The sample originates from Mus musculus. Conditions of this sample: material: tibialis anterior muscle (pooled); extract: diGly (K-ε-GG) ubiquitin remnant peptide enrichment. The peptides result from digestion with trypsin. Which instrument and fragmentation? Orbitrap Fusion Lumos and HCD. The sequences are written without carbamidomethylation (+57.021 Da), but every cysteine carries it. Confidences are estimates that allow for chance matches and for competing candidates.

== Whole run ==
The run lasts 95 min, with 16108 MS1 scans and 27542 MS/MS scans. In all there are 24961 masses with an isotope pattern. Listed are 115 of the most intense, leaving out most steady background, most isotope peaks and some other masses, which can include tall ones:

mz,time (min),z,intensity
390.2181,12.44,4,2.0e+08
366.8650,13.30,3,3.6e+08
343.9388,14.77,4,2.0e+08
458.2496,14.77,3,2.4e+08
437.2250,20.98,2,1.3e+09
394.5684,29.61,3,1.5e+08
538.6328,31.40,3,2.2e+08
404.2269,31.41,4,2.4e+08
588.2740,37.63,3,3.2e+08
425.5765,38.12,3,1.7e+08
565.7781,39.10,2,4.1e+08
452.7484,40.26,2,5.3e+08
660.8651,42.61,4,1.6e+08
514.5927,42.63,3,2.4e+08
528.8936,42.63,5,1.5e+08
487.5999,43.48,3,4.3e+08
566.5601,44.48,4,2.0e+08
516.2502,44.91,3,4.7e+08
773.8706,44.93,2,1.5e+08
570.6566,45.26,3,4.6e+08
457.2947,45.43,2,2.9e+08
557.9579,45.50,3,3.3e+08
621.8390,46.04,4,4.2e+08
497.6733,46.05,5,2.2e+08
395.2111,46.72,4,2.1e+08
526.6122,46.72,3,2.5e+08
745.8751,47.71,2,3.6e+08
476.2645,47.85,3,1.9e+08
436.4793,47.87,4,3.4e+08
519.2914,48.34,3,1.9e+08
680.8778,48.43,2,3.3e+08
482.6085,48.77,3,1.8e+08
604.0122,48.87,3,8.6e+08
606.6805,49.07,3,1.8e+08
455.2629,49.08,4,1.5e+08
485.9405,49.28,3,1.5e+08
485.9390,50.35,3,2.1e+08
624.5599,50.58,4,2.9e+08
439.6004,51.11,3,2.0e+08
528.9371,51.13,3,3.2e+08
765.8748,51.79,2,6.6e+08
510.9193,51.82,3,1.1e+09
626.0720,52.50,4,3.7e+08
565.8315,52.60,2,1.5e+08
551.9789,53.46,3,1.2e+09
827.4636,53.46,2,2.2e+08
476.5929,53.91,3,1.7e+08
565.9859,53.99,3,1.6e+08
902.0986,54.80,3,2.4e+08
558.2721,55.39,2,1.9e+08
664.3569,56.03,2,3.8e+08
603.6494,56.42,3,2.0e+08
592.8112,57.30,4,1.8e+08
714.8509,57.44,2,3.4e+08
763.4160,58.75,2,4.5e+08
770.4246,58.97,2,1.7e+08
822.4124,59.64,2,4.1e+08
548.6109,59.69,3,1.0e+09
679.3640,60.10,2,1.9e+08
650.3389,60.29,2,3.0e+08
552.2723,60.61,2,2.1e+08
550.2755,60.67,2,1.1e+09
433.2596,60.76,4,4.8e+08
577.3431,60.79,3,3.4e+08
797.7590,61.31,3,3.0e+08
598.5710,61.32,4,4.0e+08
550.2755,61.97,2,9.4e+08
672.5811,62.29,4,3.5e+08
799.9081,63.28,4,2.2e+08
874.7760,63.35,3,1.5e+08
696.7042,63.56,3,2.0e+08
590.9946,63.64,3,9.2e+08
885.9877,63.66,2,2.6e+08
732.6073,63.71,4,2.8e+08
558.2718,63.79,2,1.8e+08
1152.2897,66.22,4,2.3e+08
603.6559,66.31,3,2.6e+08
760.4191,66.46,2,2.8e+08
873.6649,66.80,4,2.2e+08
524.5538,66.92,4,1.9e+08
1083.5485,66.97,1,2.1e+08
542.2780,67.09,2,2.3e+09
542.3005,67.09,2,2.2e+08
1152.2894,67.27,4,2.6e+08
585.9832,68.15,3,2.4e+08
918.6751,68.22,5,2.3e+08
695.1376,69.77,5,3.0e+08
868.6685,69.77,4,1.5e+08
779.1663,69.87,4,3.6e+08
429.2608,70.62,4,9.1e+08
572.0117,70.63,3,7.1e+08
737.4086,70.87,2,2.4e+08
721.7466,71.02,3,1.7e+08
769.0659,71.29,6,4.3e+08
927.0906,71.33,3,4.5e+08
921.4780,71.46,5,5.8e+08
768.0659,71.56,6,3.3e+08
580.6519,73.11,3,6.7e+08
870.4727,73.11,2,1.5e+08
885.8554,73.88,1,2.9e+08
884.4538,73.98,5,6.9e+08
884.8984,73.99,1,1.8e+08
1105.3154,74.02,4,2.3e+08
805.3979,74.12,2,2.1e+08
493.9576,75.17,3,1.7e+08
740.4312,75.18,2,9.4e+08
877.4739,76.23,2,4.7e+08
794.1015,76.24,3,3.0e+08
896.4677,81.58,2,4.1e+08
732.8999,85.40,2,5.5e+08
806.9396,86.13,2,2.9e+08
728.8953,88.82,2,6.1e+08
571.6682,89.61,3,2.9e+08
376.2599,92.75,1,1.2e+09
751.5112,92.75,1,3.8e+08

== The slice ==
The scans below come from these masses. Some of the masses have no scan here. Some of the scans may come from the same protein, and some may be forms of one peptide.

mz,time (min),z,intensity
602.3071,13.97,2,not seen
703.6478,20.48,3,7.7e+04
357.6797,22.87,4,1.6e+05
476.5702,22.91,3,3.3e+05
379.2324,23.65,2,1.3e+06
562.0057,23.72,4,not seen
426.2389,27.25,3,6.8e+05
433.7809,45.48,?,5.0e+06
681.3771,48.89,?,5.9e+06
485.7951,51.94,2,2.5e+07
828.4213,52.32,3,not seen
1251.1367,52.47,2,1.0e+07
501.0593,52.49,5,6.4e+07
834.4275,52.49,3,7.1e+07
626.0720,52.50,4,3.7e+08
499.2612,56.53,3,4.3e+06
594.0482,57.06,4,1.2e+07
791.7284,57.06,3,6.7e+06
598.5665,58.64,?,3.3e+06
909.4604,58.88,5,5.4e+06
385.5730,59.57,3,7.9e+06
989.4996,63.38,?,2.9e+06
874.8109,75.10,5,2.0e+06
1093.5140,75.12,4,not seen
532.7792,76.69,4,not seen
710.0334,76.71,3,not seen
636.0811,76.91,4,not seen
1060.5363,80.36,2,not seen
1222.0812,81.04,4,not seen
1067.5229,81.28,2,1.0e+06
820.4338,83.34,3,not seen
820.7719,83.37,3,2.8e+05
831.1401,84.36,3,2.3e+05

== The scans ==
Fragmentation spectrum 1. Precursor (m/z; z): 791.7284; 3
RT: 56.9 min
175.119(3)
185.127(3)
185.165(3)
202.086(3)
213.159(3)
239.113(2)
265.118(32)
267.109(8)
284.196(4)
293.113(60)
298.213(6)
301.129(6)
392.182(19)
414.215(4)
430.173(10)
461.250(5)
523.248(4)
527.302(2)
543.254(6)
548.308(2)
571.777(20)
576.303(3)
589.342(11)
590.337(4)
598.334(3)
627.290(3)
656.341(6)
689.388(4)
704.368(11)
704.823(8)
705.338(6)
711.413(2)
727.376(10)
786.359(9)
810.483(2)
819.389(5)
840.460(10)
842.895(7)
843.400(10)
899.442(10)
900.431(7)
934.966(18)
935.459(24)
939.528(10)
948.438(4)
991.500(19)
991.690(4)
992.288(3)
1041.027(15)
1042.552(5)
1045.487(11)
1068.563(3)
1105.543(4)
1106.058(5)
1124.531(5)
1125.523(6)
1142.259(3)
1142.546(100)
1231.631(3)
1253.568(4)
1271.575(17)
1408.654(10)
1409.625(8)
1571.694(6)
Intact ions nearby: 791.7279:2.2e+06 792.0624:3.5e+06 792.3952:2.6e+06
Candidates, best first:
1) YEVLALLYHEPPEDDKASQR	confident
Fragment annotation:
m/z 175.119: y1+ +R
m/z 461.250: y4+ +ASQ
m/z 589.342: y5+ +K
m/z 704.368: y6+ +D
m/z 819.389: y7+ +D
m/z 948.438: y8+ +E
m/z 1045.487: y9+ +P
m/z 523.248: y9++
m/z 1142.546: y10+ +P
m/z 571.777: y10++
m/z 1271.575: y11+ +E
m/z 1408.654: y12+ +H
m/z 704.823: y12++
m/z 1571.694: y13+ +Y
m/z 786.359: y13++
m/z 842.895: y14++ +L
m/z 899.442: y15++ +L
m/z 934.966: y16++ +A
m/z 991.500: y17++ +L
m/z 1041.027: y18++ +V
m/z 1105.543: y19++ +E
m/z 293.113: b2+ +YE
m/z 392.182: b3+ +V
m/z 576.303: b5+ +LA
m/z 689.388: b6+ +L
m/z 1231.631: b10+
m/z 1124.531: y10-H2O+
m/z 1125.523: y10-NH3+
m/z 1253.568: y11-H2O+
m/z 627.290: y11-H2O++
m/z 265.118: a2+
m/z 548.308: a5+
m/z 185.127: int LA
m/z 185.165: int VL-CO
m/z 213.159: int VL
m/z 239.113: int HE-CO
m/z 267.109: int HE
m/z 284.196: int VLA
m/z 298.213: int LAL
m/z 301.129: int YH
m/z 414.215: int LYH
m/z 430.173: int YHE
m/z 543.254: int LYHE
m/z 843.400: y14++ iso1
m/z 935.459: y16++ iso1

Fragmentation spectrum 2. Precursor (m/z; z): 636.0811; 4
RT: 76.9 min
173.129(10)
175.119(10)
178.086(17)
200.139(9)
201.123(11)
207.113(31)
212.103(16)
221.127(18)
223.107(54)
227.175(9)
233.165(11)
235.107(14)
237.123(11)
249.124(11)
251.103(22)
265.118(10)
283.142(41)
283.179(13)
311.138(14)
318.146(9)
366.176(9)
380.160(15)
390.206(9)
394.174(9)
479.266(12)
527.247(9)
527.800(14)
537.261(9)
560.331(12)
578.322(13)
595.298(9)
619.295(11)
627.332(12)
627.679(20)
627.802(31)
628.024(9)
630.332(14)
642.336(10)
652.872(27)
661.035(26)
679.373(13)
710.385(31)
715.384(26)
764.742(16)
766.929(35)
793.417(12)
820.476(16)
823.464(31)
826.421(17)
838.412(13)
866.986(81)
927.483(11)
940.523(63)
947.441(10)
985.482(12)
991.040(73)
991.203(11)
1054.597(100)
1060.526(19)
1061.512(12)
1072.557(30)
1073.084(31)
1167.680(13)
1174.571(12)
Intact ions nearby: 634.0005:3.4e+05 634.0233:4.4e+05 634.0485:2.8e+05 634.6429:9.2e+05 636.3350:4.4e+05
Candidates, best first:
1) YSFYTFSLLDHLPHFIKWAR	confident
Fragment annotation:
m/z 175.119: y1+ +R
m/z 560.331: y4+ +KWA
m/z 820.476: y6+ +FI
m/z 479.266: y7++ +H
m/z 1054.597: y8+ +P
m/z 527.800: y8++
m/z 1167.680: y9+ +L
m/z 652.872: y10++ +H
m/z 710.385: y11++ +D
m/z 766.929: y12++ +L
m/z 823.464: y13++ +L
m/z 866.986: y14++ +S
m/z 578.322: y14+++
m/z 940.523: y15++ +F
m/z 991.040: y16++ +T
m/z 661.035: y16+++
m/z 1072.557: y17++ +Y
m/z 715.384: y17+++
m/z 793.417: y19+++ +SF
m/z 251.103: b2+ +YS
m/z 380.160: b3-H2O+
m/z 223.107: a2+
m/z 173.129: int SL-CO
m/z 201.123: int SL
m/z 207.113: int SF-CO
m/z 221.127: int TF-CO
m/z 227.175: int LL
m/z 235.107: int SF
m/z 237.123: int YT-CO
m/z 249.124: int TF
m/z 265.118: int YT
m/z 283.142: int FY-CO
m/z 311.138: int FY
m/z 366.176: int LDH

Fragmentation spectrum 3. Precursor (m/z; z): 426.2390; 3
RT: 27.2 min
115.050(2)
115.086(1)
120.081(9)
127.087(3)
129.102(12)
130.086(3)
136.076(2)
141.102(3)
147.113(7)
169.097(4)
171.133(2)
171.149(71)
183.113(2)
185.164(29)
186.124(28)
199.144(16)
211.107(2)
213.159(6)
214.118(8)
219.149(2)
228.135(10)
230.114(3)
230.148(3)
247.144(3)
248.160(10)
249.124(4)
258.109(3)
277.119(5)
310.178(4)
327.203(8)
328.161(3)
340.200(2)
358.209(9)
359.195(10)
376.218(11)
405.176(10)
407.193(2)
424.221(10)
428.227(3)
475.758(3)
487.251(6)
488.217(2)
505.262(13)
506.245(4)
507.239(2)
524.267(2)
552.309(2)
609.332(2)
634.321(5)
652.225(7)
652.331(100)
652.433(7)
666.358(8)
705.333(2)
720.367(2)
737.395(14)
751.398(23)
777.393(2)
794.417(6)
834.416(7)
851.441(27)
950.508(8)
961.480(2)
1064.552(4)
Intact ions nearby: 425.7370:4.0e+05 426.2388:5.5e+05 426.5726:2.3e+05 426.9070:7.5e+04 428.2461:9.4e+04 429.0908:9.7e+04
Candidates, best first:
1) VINVNAK[GG]NYK	confident
Fragment annotation:
m/z 147.113: y1+ +K
m/z 310.178: y2+ +Y
m/z 424.221: y3+ +N
m/z 666.358: y4+ +K[GG]
m/z 737.395: y5+ +A
m/z 851.441: y6+ +N
m/z 950.508: y7+ +V
m/z 475.758: y7++
m/z 1064.552: y8+ +N
m/z 213.159: b2+ +VI
m/z 327.203: b3+ +N
m/z 129.102: y1-H2O+
m/z 130.086: y1-NH3+
m/z 407.193: y3-NH3+
m/z 720.367: y5-NH3+
m/z 834.416: y6-NH3+
m/z 524.267: y8-NH3++
m/z 185.164: a2+
m/z 328.161: int NVN
m/z 428.227: int NAK[GG]
m/z 136.076: imm(Y)
Another precursor seems to contribute: VVFEQTK (2+, m/z 425.74): b2+ 199.144, y2+ 248.160, y3+ 376.218, y4+ 505.262, y5+ 652.331, y6+ 751.398

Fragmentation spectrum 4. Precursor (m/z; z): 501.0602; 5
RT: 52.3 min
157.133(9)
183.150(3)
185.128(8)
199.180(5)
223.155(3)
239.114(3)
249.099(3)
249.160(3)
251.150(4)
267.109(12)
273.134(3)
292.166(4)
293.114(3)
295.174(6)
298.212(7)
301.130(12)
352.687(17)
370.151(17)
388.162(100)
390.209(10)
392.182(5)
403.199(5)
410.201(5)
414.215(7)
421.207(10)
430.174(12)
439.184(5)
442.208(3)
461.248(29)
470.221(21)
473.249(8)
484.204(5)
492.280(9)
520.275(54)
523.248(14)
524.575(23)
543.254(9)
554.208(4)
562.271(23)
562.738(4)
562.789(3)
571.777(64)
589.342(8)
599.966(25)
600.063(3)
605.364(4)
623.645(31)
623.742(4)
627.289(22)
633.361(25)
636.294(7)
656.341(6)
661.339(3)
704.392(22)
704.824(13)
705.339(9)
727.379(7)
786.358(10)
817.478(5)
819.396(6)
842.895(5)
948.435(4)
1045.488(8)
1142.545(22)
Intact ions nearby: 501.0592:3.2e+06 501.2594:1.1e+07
Relative to scan 1, this peptide measures about 128.10 Da heavier. Recurring here: scan 1's y8+, y9+, y9++, y10+, y10++, y12++, y13++ and y14++. Moved by the same mass: that scan's b2+ to 421.207 (b3+ here), b3+ to 520.275 (b4+ here), b5+ to 704.392 (b6+ here), b6+ to 817.478 (b7+ here).
Candidates, best first:
1) KYEVLALLYHEPPEDDKASQR	confident
Fragment annotation:
m/z 390.209: y3+ +SQR
m/z 461.248: y4+ +A
m/z 589.342: y5+ +K
m/z 295.174: y5++
m/z 352.687: y6++ +D
m/z 819.396: y7+ +D
m/z 410.201: y7++
m/z 948.435: y8+ +E
m/z 1045.488: y9+ +P
m/z 523.248: y9++
m/z 1142.545: y10+ +P
m/z 571.777: y10++
m/z 636.294: y11++ +E
m/z 704.824: y12++ +H
m/z 470.221: y12+++
m/z 786.358: y13++ +Y
m/z 524.575: y13+++
m/z 842.895: y14++ +L
m/z 562.271: y14+++
m/z 623.645: y16+++ +AL
m/z 661.339: y17+++ +L
m/z 292.166: b2+ +KY
m/z 421.207: b3+ +E
m/z 520.275: b4+ +V
m/z 633.361: b5+ +L
m/z 704.392: b6+ +A
m/z 817.478: b7+ +L
m/z 599.966: b15+++
m/z 627.289: y11-H2O++
m/z 403.199: b3-H2O+
m/z 492.280: a4+
m/z 605.364: a5+
m/z 157.133: int LA-CO
m/z 185.128: int LA
m/z 239.114: int HE-CO
m/z 249.099: int HE-H2O
m/z 267.109: int HE
m/z 273.134: int YH-CO
m/z 293.114: int YE
m/z 298.212: int LAL
m/z 301.130: int YH
m/z 392.182: int YEV
m/z 414.215: int LYH
m/z 430.174: int YHE
m/z 439.184: int PPED
m/z 543.254: int LYHE
m/z 554.208: int PPEDD

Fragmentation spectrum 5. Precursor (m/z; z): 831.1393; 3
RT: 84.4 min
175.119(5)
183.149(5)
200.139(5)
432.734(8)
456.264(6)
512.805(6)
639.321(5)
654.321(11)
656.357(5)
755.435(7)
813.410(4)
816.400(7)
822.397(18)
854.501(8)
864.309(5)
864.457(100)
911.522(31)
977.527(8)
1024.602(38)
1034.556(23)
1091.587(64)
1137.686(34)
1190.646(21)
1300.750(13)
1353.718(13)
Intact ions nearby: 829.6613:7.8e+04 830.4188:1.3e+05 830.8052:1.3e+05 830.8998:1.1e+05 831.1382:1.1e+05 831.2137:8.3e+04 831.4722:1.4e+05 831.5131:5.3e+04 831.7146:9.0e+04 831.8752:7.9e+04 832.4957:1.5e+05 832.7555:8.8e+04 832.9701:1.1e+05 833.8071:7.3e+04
Candidates, best first:
1) KADILDVVGILYVGGLPINYTTR selected as M+1	confident
Fragment annotation:
m/z 175.119: y1+ +R
m/z 654.321: y5+
m/z 864.457: y7+ +PI
m/z 432.734: y7++
m/z 1034.556: y9+ +GL
m/z 1091.587: y10+ +G
m/z 1190.646: y11+ +V
m/z 1353.718: y12+ +Y
m/z 200.139: b2+ +KA
m/z 656.357: b6+
m/z 755.435: b7+ +V
m/z 854.501: b8+ +V
m/z 911.522: b9+ +G
m/z 456.264: b9++
m/z 1024.602: b10+ +I
m/z 512.805: b10++
m/z 1137.686: b11+ +L
m/z 1300.750: b12+ +Y

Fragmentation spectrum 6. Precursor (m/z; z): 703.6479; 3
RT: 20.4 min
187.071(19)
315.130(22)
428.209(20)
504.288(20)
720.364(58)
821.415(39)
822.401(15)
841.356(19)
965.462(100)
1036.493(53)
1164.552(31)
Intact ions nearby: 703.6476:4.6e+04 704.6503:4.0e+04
Candidates, best first:
1) ADAGLNNCEGAAGSTSEK[GG]SR	fairly confident
Fragment annotation:
m/z 504.288: y3+ +K[GG]SR
m/z 720.364: y5+ +SE
m/z 821.415: y6+ +T
m/z 965.462: y8+ +GS
m/z 1036.493: y9+ +A
m/z 1164.552: y11+ +GA
m/z 841.356: y15++
m/z 187.071: b2+ +AD
m/z 315.130: b4+ +AG
m/z 428.209: b5+ +L

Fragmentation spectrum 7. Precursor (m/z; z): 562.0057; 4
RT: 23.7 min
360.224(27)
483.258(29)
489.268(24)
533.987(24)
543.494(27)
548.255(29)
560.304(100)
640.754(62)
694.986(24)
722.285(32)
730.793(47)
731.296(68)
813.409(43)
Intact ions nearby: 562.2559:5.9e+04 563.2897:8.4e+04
Candidates, best first:
1) YSDKHNCPYDYK[GG]AEAAAK	fairly confident
Fragment annotation:
m/z 360.224: y4+
m/z 489.268: y5+ +E
m/z 560.304: y6+ +A
m/z 483.258: y8++ +YK[GG]
m/z 640.754: b10++
m/z 722.285: b11++ +Y

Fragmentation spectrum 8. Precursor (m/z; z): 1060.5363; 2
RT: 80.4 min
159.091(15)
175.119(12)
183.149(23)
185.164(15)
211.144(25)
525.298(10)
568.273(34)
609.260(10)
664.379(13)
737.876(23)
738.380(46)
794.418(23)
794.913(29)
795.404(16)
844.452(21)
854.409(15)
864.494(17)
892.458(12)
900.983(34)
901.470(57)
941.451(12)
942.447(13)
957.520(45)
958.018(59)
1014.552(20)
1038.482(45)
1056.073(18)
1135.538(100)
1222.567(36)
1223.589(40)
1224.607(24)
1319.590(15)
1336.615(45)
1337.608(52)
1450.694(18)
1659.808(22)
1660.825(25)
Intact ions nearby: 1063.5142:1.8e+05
Candidates, best first: no peptide assigned

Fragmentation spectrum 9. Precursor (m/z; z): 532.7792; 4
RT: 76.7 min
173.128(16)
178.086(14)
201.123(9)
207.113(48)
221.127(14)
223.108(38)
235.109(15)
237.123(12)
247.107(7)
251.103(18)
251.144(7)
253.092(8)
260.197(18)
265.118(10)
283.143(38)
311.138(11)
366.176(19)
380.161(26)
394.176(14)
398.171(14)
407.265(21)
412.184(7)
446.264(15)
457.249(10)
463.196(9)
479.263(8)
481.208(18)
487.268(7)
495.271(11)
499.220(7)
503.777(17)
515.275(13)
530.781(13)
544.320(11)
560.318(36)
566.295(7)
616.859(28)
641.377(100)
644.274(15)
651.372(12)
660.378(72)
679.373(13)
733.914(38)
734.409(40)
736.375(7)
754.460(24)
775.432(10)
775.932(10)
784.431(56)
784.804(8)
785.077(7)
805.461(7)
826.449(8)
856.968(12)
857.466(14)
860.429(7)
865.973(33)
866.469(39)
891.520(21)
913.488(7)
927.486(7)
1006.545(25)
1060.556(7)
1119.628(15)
Against scan 2, the neutral mass is about 413.21 Da lighter. The peaks in common include scan 2's b2+. Shifted by that mass, divided by the ion's charge: that scan's y6+ to 407.265 (y3+ here), y8+ to 641.377 (y5+ here), y9+ to 754.460 (y6+ here), y10++ to 446.264 (y7++ here), y11++ to 503.777 (y8++ here).
Candidates, best first:
1) YSFYTFSLLDHLPHFIK	confident
Fragment annotation:
m/z 260.197: y2+ +IK
m/z 407.265: y3+ +F
m/z 544.320: y4+ +H
m/z 641.377: y5+ +P
m/z 754.460: y6+ +L
m/z 891.520: y7+ +H
m/z 446.264: y7++
m/z 1006.545: y8+ +D
m/z 503.777: y8++
m/z 1119.628: y9+ +L
m/z 560.318: y9++
m/z 616.859: y10++ +L
m/z 660.378: y11++ +S
m/z 733.914: y12++ +F
m/z 784.431: y13++ +T
m/z 865.973: y14++ +Y
m/z 251.103: b2+ +YS
m/z 398.171: b3+ +F
m/z 651.372: y11-H2O++
m/z 775.432: y13-H2O++
m/z 856.968: y14-H2O++
m/z 380.161: b3-H2O+
m/z 644.274: b5-H2O+
m/z 223.108: a2+
m/z 173.128: int SL-CO
m/z 201.123: int SL
m/z 207.113: int SF-CO
m/z 235.109: int SF
m/z 237.123: int YT-CO
m/z 247.107: int YT-H2O
m/z 253.092: int DH
m/z 265.118: int YT
m/z 283.143: int FY-CO
m/z 311.138: int FY
m/z 366.176: int LDH
m/z 394.176: int FYT-H2O
m/z 412.184: int FYT
m/z 479.263: int LLDH
m/z 495.271: int LPHF
m/z 499.220: int SFYT
m/z 734.409: y12++ iso1
m/z 775.932: y13-H2O++ iso1
m/z 857.466: y14-H2O++ iso1
m/z 866.469: y14++ iso1

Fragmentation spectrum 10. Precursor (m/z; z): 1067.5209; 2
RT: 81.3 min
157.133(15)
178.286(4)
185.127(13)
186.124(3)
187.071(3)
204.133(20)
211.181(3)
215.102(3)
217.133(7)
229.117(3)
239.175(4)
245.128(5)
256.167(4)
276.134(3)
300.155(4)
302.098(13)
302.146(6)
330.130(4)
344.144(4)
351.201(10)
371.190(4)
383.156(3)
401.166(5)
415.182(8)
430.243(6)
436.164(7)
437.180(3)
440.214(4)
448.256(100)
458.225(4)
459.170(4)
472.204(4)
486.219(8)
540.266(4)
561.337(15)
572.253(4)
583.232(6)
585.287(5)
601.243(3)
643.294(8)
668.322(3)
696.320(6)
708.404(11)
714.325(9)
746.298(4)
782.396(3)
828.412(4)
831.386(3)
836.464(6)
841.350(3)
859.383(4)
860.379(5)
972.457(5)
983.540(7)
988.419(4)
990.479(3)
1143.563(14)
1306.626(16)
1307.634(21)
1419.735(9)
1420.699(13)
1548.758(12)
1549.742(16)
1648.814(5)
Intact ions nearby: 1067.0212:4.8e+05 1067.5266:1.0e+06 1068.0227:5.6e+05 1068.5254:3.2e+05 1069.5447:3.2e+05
Candidates, best first:
1) ALADDVELYCFQFLPFGK selected as M+1	fairly confident
Fragment annotation:
m/z 204.133: y2+ +GK
m/z 351.201: y3+ +F
m/z 448.256: y4+ +P
m/z 561.337: y5+ +L
m/z 708.404: y6+ +F
m/z 836.464: y7+ +Q
m/z 983.540: y8+ +F
m/z 1143.563: y9+ +C
m/z 1306.626: y10+ +Y
m/z 1548.758: y12+ +EL
m/z 185.127: b2+ +AL
m/z 256.167: b3+ +A
m/z 371.190: b4+ +D
m/z 486.219: b5+ +D
m/z 585.287: b6+ +V
m/z 714.325: b7+ +E
m/z 990.479: b9+ +LY
m/z 186.124: y2-H2O+
m/z 430.243: y4-H2O+
m/z 696.320: b7-H2O+
m/z 972.457: b9-H2O+
m/z 157.133: a2+
m/z 458.225: a5+
m/z 187.071: int AD
m/z 215.102: int DV
m/z 217.133: int PF-CO
m/z 229.117: int VE
m/z 245.128: int PF
m/z 276.134: int FQ
m/z 300.155: int LAD
m/z 302.098: int ADD
m/z 330.130: int DDV
m/z 344.144: int DVE
m/z 401.166: int ADDV
m/z 415.182: int LADD
m/z 436.164: int CFQ
m/z 459.170: int DDVE
m/z 583.232: int CFQF
m/z 1307.634: y10+ iso1

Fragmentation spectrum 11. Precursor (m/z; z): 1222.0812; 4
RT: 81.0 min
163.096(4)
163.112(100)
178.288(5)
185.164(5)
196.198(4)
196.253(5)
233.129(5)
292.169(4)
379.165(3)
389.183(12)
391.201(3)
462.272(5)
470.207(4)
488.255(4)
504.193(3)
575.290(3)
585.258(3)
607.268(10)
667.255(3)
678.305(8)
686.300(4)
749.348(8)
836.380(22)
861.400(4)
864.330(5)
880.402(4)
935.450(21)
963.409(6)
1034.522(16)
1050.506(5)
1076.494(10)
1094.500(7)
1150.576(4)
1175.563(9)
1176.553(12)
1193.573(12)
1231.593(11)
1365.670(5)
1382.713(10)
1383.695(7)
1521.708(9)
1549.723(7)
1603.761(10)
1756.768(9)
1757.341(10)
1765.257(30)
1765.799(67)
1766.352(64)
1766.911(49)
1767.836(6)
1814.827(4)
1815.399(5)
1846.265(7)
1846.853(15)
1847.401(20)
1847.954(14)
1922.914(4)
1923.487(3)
Candidates, best first: unknown

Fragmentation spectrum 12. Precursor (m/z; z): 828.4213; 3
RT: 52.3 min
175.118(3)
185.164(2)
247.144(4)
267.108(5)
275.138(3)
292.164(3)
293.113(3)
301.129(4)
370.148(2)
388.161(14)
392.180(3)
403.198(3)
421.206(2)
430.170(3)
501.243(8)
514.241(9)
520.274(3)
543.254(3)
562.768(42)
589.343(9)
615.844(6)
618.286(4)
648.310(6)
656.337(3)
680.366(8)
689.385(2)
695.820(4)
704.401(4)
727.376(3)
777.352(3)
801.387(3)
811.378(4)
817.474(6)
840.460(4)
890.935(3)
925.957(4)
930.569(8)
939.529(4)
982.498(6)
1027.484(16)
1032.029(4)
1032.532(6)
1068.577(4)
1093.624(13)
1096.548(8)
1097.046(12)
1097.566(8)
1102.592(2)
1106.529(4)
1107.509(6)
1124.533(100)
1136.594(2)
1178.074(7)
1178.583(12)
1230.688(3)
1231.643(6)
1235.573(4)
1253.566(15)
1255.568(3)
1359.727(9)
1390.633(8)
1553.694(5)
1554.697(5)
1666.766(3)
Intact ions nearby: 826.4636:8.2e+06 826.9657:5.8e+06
Candidates, best first:
1) KYEVLALLYHEPPED[Dehydrated]DKASQR	tentative
2) KYEVLALLYHEPPEDD[Dehydrated]KASQR	tentative
Fragment annotation, assuming the first:
m/z 175.118: y1+ +R
m/z 589.343: y5+
m/z 801.387: y7+ +D[Dehydrated]D
m/z 1027.484: y9+ +PE
m/z 514.241: y9++
m/z 1124.533: y10+ +P
m/z 562.768: y10++
m/z 1253.566: y11+ +E
m/z 1390.633: y12+ +H
m/z 695.820: y12++
m/z 1553.694: y13+ +Y
m/z 777.352: y13++
m/z 1666.766: y14+ +L
m/z 925.957: y16++ +AL
m/z 982.498: y17++ +L
m/z 1032.029: y18++ +V
m/z 1096.548: y19++ +E
m/z 1178.074: y20++ +Y
m/z 292.164: b2+ +KY
m/z 421.206: b3+ +E
m/z 520.274: b4+ +V
m/z 704.401: b6+ +LA
m/z 817.474: b7+ +L
m/z 930.569: b8+ +L
m/z 1093.624: b9+ +Y
m/z 1230.688: b10+ +H
m/z 615.844: b10++
m/z 1359.727: b11+ +E
m/z 680.366: b11++
m/z 1106.529: y10-H2O+
m/z 1107.509: y10-NH3+
m/z 1235.573: y11-H2O+
m/z 618.286: y11-H2O++
m/z 275.138: b2-NH3+
m/z 403.198: b3-H2O+
m/z 267.108: int HE
m/z 293.113: int YE
m/z 301.129: int YH
m/z 392.180: int YEV
m/z 430.170: int YHE
m/z 543.254: int LYHE
m/z 1032.532: y18++ iso1
m/z 1097.046: y19++ iso1
m/z 1178.583: y20++ iso1
m/z 1554.697: y13+ iso1

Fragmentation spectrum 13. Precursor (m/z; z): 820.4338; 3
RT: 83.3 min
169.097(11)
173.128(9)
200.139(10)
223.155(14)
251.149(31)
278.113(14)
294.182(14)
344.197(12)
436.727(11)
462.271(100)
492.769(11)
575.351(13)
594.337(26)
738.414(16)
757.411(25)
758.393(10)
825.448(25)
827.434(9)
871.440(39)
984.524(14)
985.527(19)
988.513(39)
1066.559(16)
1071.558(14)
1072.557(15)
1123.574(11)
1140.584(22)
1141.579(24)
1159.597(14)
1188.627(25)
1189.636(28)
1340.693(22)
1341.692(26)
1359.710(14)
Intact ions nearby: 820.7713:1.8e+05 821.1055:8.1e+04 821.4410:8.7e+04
Candidates, best first:
1) HLPFVYNLSSISIYSYLPAFK	fairly confident
Fragment annotation:
m/z 294.182: y2+ +FK
m/z 462.271: y4+ +PA
m/z 575.351: y5+ +L
m/z 738.414: y6+ +Y
m/z 825.448: y7+ +S
m/z 988.513: y8+ +Y
m/z 1188.627: y10+ +SI
m/z 251.149: b2+ +HL
m/z 594.337: b5+ +PFV
m/z 757.411: b6+ +Y
m/z 871.440: b7+ +N
m/z 984.524: b8+ +L
m/z 492.769: b8++
m/z 1071.558: b9+ +S
m/z 1140.584: b10-H2O+
m/z 1141.579: b10-NH3+
m/z 1340.693: b12-H2O+
m/z 1341.692: b12-NH3+
m/z 223.155: a2+
m/z 169.097: int PA
m/z 278.113: int YN
m/z 344.197: int PFV
m/z 1072.557: b9+ iso1
m/z 1189.636: y10+ iso1

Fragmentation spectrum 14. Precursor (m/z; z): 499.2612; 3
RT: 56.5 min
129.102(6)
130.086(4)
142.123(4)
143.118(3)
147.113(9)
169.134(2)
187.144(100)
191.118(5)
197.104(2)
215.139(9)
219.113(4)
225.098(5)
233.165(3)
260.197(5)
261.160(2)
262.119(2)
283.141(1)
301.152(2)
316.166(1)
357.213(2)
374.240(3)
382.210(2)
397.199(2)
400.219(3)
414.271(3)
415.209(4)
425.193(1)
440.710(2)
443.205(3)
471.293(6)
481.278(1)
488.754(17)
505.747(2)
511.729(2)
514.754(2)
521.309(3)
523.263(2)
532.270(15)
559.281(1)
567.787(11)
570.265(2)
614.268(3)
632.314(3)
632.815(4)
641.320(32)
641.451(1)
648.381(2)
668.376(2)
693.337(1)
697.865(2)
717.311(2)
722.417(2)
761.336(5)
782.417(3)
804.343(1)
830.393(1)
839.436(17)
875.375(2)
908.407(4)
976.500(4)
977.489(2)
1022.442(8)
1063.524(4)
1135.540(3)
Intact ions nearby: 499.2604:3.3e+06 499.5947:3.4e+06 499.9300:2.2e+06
Candidates, best first:
1) TIFASHGNFFNIK	confident
Fragment annotation:
m/z 147.113: y1+ +K
m/z 260.197: y2+ +I
m/z 374.240: y3+ +N
m/z 521.309: y4+ +F
m/z 261.160: y4++
m/z 668.376: y5+ +F
m/z 782.417: y6+ +N
m/z 839.436: y7+ +G
m/z 976.500: y8+ +H
m/z 488.754: y8++
m/z 1063.524: y9+ +S
m/z 532.270: y9++
m/z 567.787: y10++ +A
m/z 641.320: y11++ +F
m/z 697.865: y12++ +I
m/z 215.139: b2+ +TI
m/z 129.102: y1-H2O+
m/z 130.086: y1-NH3+
m/z 357.213: y3-NH3+
m/z 523.263: y9-H2O++
m/z 559.281: y10-NH3++
m/z 632.314: y11-H2O++
m/z 632.815: y11-NH3++
m/z 187.144: a2+
m/z 191.118: int FA-CO
m/z 197.104: int SH-CO
m/z 219.113: int FA
m/z 225.098: int SH
m/z 262.119: int NF
m/z 443.205: int FASH

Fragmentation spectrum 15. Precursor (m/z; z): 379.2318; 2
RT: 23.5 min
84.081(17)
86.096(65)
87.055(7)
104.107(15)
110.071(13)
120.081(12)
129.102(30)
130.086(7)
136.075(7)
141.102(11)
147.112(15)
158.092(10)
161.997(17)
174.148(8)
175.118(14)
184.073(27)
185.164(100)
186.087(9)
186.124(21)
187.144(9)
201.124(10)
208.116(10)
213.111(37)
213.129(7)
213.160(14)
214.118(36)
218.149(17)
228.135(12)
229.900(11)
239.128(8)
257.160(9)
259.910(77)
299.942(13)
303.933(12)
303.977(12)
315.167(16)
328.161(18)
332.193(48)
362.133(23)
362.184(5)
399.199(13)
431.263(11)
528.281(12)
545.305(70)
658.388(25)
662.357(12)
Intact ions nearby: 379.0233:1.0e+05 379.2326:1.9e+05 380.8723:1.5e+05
Relative to scan 3, the neutral mass is about 519.25 Da lighter. The peaks in common include that scan's b2+ and y1+. Shifted by that mass: that scan's y5+ to 218.149 (y2+ here), y6+ to 332.193 (y3+ here), y7+ to 431.263 (y4+ here), y8+ to 545.305 (y5+ here).
Candidates, best first:
1) VINVNAK	confident
Fragment annotation:
m/z 147.112: y1+ +K
m/z 218.149: y2+ +A
m/z 332.193: y3+ +N
m/z 431.263: y4+ +V
m/z 545.305: y5+ +N
m/z 658.388: y6+ +I
m/z 213.160: b2+ +VI
m/z 129.102: y1-H2O+
m/z 130.086: y1-NH3+
m/z 201.124: y2-NH3+
m/z 315.167: y3-NH3+
m/z 528.281: y5-NH3+
m/z 185.164: a2+
m/z 158.092: int NA-CO
m/z 186.087: int NA
m/z 186.124: int NV-CO
m/z 214.118: int NV
m/z 228.135: int IN
m/z 328.161: int NVN
m/z 399.199: int NVNA
m/z 84.081: imm(K-NH3)
m/z 86.096: imm(L/I)
m/z 87.055: imm(N)

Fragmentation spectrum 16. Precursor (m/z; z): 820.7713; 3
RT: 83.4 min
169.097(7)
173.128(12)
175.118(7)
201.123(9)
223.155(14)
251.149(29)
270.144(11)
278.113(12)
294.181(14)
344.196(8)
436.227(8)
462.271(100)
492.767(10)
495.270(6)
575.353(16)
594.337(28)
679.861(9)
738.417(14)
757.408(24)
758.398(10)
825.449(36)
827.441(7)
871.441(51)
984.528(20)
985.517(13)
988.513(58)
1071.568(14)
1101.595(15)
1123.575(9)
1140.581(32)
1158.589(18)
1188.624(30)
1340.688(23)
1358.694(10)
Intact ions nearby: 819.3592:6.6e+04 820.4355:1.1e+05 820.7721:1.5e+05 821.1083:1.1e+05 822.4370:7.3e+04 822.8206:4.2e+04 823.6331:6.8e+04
Candidates, best first:
1) HLPFVYNLSSISIYSYLPAFK selected as M+1	confident
Fragment annotation:
m/z 294.181: y2+ +FK
m/z 462.271: y4+ +PA
m/z 575.353: y5+ +L
m/z 738.417: y6+ +Y
m/z 825.449: y7+ +S
m/z 988.513: y8+ +Y
m/z 1101.595: y9+ +I
m/z 1188.624: y10+ +S
m/z 251.149: b2+ +HL
m/z 495.270: b4+ +PF
m/z 594.337: b5+ +V
m/z 757.408: b6+ +Y
m/z 871.441: b7+ +N
m/z 436.227: b7++
m/z 984.528: b8+ +L
m/z 492.767: b8++
m/z 1071.568: b9+ +S
m/z 1158.589: b10+ +S
m/z 1358.694: b12+ +IS
m/z 679.861: b12++
m/z 1140.581: b10-H2O+
m/z 1340.688: b12-H2O+
m/z 223.155: a2+
m/z 169.097: int PA
m/z 173.128: int LS-CO
m/z 201.123: int LS
m/z 278.113: int YN
m/z 344.196: int PFV

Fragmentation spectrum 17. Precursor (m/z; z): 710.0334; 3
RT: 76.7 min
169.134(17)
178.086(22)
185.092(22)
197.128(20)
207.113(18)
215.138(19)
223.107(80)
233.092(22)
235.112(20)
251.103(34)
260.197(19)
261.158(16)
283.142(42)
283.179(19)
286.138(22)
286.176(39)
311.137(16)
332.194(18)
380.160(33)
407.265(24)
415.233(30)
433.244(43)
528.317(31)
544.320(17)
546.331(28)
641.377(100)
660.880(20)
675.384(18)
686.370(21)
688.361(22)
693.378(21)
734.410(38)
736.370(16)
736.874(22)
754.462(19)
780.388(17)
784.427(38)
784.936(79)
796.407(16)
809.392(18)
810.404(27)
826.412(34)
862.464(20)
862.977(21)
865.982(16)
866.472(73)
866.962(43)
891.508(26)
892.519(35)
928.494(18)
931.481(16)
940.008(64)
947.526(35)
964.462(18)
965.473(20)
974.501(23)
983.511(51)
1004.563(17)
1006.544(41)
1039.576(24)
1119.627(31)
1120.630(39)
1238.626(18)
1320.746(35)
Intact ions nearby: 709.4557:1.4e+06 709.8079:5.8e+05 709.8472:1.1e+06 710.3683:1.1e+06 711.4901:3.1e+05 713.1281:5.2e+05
Same neutral mass as scan 9, at another charge and at about the same time. Shared peaks include that scan's y4+, y5+, y6+, y7+, y8+, y9+, y13++ and y14++.
Candidates, best first:
1) YSFYTFSLLDHLPHFIK	confident
Fragment annotation:
m/z 260.197: y2+ +IK
m/z 407.265: y3+ +F
m/z 544.320: y4+ +H
m/z 641.377: y5+ +P
m/z 754.462: y6+ +L
m/z 891.508: y7+ +H
m/z 1006.544: y8+ +D
m/z 1119.627: y9+ +L
m/z 784.427: y13++
m/z 865.982: y14++ +Y
m/z 251.103: b2+ +YS
m/z 974.501: y16-NH3++
m/z 233.092: b2-H2O+
m/z 380.160: b3-H2O+
m/z 223.107: a2+
m/z 1120.630: y9+ iso1

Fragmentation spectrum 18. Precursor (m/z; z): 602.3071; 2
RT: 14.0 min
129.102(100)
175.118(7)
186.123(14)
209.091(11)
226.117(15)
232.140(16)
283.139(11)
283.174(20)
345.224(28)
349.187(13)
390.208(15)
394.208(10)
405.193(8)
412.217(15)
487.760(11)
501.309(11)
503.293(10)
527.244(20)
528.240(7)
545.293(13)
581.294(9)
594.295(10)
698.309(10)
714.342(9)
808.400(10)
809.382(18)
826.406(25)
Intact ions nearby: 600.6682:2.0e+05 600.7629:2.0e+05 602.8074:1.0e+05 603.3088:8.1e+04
Candidates, best first: none found

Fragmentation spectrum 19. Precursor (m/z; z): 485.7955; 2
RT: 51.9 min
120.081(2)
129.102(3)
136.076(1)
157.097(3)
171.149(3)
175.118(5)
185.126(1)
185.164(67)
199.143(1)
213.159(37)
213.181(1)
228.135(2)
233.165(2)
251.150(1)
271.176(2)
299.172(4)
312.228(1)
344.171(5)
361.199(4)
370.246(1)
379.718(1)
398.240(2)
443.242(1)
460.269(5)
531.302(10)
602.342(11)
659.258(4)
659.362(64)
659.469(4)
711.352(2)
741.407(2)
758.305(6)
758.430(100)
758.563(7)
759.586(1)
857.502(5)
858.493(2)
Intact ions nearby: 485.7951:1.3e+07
Candidates, best first:
1) LVVGAAVWR	confident
Fragment annotation:
m/z 175.118: y1+ +R
m/z 361.199: y2+ +W
m/z 460.269: y3+ +V
m/z 531.302: y4+ +A
m/z 602.342: y5+ +A
m/z 659.362: y6+ +G
m/z 758.430: y7+ +V
m/z 379.718: y7++
m/z 857.502: y8+ +V
m/z 213.159: b2+ +LV
m/z 312.228: b3+ +V
m/z 344.171: y2-NH3+
m/z 443.242: y3-NH3+
m/z 741.407: y7-NH3+
m/z 185.164: a2+
m/z 129.102: int VG-CO
m/z 157.097: int VG
m/z 171.149: int VV-CO
m/z 199.143: int VV
m/z 228.135: int VGA
m/z 299.172: int VGAA

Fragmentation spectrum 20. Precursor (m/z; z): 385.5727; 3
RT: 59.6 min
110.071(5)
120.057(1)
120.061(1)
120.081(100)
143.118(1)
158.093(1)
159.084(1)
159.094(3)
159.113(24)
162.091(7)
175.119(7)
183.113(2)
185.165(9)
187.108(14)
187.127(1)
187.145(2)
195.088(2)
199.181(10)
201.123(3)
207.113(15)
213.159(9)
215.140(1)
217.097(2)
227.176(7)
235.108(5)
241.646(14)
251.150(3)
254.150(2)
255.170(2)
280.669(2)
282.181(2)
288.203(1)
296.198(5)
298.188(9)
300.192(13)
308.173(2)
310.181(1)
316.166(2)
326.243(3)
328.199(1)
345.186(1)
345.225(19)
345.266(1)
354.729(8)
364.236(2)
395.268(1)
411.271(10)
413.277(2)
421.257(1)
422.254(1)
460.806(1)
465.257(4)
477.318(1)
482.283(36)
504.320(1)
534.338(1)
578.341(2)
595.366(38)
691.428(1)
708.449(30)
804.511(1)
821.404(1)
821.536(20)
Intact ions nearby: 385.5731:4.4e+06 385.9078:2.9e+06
Candidates, best first:
1) FSVLLLHGIR	confident
Fragment annotation:
m/z 175.119: y1+ +R
m/z 288.203: y2+ +I
m/z 345.225: y3+ +G
m/z 482.283: y4+ +H
m/z 241.646: y4++
m/z 595.366: y5+ +L
m/z 298.188: y5++
m/z 708.449: y6+ +L
m/z 354.729: y6++
m/z 821.536: y7+ +L
m/z 411.271: y7++
m/z 460.806: y8++ +V
m/z 504.320: y9++ +S
m/z 235.108: b2+ +FS
m/z 158.093: y1-NH3+
m/z 328.199: y3-NH3+
m/z 465.257: y4-NH3+
m/z 578.341: y5-NH3+
m/z 691.428: y6-NH3+
m/z 804.511: y7-NH3+
m/z 217.097: b2-H2O+
m/z 316.166: b3-H2O+
m/z 207.113: a2+
m/z 159.113: int SV-CO
m/z 185.165: int VL-CO
m/z 187.108: int SV
m/z 195.088: int HG
m/z 199.181: int LL-CO
m/z 213.159: int VL
m/z 227.176: int LL
m/z 251.150: int LH
m/z 282.181: int SVL-H2O
m/z 300.192: int SVL
m/z 308.173: int LHG
m/z 326.243: int VLL
m/z 364.236: int LLH
m/z 413.277: int SVLL
m/z 421.257: int LLHG
m/z 477.318: int LLLH
m/z 110.071: imm(H)
m/z 120.081: imm(F)

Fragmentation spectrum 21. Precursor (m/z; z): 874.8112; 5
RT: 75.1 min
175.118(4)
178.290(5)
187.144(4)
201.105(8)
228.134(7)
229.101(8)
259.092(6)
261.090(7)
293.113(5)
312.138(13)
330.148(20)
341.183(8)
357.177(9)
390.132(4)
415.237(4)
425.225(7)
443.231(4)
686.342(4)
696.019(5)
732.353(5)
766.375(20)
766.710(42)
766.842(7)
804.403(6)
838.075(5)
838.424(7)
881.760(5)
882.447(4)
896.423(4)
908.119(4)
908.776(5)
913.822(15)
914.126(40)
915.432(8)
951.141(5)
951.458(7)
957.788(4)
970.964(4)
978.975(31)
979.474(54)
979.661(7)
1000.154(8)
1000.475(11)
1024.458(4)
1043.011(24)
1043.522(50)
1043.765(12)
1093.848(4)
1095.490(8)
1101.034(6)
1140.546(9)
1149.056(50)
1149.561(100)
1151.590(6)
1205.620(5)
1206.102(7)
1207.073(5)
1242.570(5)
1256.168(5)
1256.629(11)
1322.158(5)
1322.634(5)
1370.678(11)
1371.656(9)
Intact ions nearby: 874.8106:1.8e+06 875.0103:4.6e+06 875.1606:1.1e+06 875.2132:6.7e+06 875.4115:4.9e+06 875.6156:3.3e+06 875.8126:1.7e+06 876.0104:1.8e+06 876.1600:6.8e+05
Candidates, best first:
1) LNEIDFYEAFMEEPMTIPDKPNSEEEIVSFVEEHRR	fairly confident
Fragment annotation:
m/z 175.118: y1+ +R
m/z 978.975: y16++
m/z 1043.011: y17++ +K
m/z 1149.056: y19++ +PD
m/z 766.375: y19+++
m/z 1205.620: y20++ +I
m/z 228.134: b2+ +LN
m/z 357.177: b3+ +E
m/z 732.353: b6+ +IDF
m/z 1024.458: b8+ +YE
m/z 1095.490: b9+ +A
m/z 1242.570: b10+ +F
m/z 1140.546: y19-NH3++
m/z 312.138: int PMT-H2O
m/z 330.148: int PMT
m/z 341.183: int PDK
m/z 390.132: int MEE
m/z 443.231: int PMTI
m/z 766.710: y19+++ iso1
m/z 979.474: y16++ iso1
m/z 1149.561: y19++ iso1

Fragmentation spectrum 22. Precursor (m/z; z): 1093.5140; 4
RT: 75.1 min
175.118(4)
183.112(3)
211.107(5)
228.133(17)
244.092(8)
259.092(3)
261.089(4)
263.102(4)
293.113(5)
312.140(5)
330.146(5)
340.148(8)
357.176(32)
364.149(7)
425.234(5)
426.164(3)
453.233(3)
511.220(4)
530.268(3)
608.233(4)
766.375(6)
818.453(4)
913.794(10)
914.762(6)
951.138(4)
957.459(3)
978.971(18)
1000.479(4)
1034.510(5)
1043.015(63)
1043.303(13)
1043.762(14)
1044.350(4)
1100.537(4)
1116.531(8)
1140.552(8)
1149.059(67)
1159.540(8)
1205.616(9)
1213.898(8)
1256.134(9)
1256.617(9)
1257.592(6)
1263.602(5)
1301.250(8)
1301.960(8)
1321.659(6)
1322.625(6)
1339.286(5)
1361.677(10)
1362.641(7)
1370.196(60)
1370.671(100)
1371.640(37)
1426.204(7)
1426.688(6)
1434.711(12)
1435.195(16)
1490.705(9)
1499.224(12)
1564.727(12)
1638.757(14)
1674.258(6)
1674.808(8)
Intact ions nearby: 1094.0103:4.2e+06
Candidates, best first:
1) LNEIDFYEAFMEEPMTIPDKPNSEEEIVSFVEEHRR selected as M+1	fairly confident
Fragment annotation:
m/z 175.118: y1+ +R
m/z 530.268: y8++
m/z 978.971: y16++
m/z 1043.015: y17++ +K
m/z 1100.537: y18++ +D
m/z 1149.059: y19++ +P
m/z 766.375: y19+++
m/z 1205.616: y20++ +I
m/z 1256.134: y21++ +T
m/z 1321.659: y22++ +M
m/z 1370.196: y23++ +P
m/z 913.794: y23+++
m/z 1434.711: y24++ +E
m/z 1499.224: y25++ +E
m/z 1564.727: y26++ +M
m/z 228.133: b2+ +LN
m/z 357.176: b3+ +E
m/z 1034.510: y17-NH3++
m/z 1140.552: y19-NH3++
m/z 1361.677: y23-NH3++
m/z 1426.204: y24-NH3++
m/z 1490.705: y25-NH3++
m/z 211.107: b2-NH3+
m/z 340.148: b3-NH3+
m/z 453.233: b4-NH3+
m/z 244.092: int NE
m/z 259.092: int EE
m/z 261.089: int ME
m/z 263.102: int DF
m/z 293.113: int YE
m/z 312.140: int PMT-H2O
m/z 330.146: int PMT
m/z 364.149: int YEA
m/z 426.164: int DFY
m/z 511.220: int FYEA

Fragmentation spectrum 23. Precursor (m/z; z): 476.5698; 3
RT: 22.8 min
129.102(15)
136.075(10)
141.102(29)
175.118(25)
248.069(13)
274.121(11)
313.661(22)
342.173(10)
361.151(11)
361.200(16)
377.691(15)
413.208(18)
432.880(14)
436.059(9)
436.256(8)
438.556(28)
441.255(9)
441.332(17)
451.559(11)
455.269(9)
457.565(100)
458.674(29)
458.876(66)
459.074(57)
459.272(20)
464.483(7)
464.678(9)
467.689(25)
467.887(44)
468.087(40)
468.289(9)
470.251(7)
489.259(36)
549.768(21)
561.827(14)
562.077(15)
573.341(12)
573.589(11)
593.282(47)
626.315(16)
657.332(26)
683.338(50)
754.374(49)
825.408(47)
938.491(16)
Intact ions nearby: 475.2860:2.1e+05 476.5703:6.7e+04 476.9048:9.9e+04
Candidates, best first:
1) K[GG]SCLAAGHQWR	confident
Fragment annotation:
m/z 175.118: y1+ +R
m/z 361.200: y2+ +W
m/z 489.259: y3+ +Q
m/z 626.315: y4+ +H
m/z 313.661: y4++
m/z 683.338: y5+ +G
m/z 342.173: y5++
m/z 754.374: y6+ +A
m/z 377.691: y6++
m/z 825.408: y7+ +A
m/z 413.208: y7++
m/z 938.491: y8+ +L
m/z 549.768: y9++ +C
m/z 593.282: y10++ +S

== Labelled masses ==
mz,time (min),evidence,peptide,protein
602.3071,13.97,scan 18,not assigned,-
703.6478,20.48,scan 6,ADAGLNNCEGAAGSTSEK[GG]SR,Zfand5
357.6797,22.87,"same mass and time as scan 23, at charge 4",K[GG]SCLAAGHQWR,Fitm1
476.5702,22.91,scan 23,K[GG]SCLAAGHQWR,Fitm1
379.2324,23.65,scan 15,VINVNAK,Casq1
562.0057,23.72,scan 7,YSDKHNCPYDYK[GG]AEAAAK,Zfand5
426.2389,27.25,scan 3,VINVNAK[GG]NYK,Casq1
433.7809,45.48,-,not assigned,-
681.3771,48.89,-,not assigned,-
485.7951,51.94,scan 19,LVVGAAVWR,Fitm1
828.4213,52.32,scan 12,KYEVLALLYHEPPED[Dehydrated]DKASQR (site uncertain),Casq1
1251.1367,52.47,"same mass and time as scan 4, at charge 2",KYEVLALLYHEPPEDDKASQR,Casq1
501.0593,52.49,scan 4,KYEVLALLYHEPPEDDKASQR,Casq1
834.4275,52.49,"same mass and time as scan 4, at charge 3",KYEVLALLYHEPPEDDKASQR,Casq1
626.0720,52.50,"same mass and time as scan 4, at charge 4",KYEVLALLYHEPPEDDKASQR,Casq1
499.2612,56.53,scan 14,TIFASHGNFFNIK,Fitm1
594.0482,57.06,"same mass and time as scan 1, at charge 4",YEVLALLYHEPPEDDKASQR,Casq1
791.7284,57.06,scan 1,YEVLALLYHEPPEDDKASQR,Casq1
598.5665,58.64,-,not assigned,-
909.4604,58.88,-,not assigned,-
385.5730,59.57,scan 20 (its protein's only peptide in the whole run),FSVLLLHGIR,Abhd14b (rests on one peptide)
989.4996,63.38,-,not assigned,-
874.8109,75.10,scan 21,LNEIDFYEAFMEEPMTIPDKPNSEEEIVSFVEEHRR,Casq1
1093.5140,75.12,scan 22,LNEIDFYEAFMEEPMTIPDKPNSEEEIVSFVEEHRR selected as M+1,Casq1
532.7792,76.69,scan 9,YSFYTFSLLDHLPHFIK,Hacd1
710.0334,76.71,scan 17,YSFYTFSLLDHLPHFIK,Hacd1
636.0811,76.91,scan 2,YSFYTFSLLDHLPHFIKWAR,Hacd1
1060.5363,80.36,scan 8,not assigned,-
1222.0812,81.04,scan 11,not assigned,-
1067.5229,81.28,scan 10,ALADDVELYCFQFLPFGK selected as M+1,Cpt1b
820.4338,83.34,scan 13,HLPFVYNLSSISIYSYLPAFK,Gyg1
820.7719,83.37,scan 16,HLPFVYNLSSISIYSYLPAFK selected as M+1,Gyg1
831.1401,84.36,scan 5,KADILDVVGILYVGGLPINYTTR selected as M+1,Lama2

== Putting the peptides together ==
- Scans 1, 3, 4, 12, 15, 21 and 22: 5 peptides of Calsequestrin-1 (Casq1, O09165). These scans cover residues 49-58, 63-83 and 226-261 of its 405 residues.
- Scans 2, 9 and 17: 2 peptides of Very-long-chain (3R)-3-hydroxyacyl-CoA dehydratase 1 (Hacd1, Q9QY80). These scans cover residues 176-195 of its 281 residues.
- Scans 6 and 7: 2 peptides of AN1-type zinc finger protein 5 (Zfand5, O88878). These scans cover residues 69-88 and 180-197 of its 213 residues.
- Scans 14, 19 and 23: 3 peptides of Fat storage-inducing transmembrane protein 1 (Fitm1, Q91V79). These scans cover residues 78-90, 128-136 and 169-179 of its 292 residues.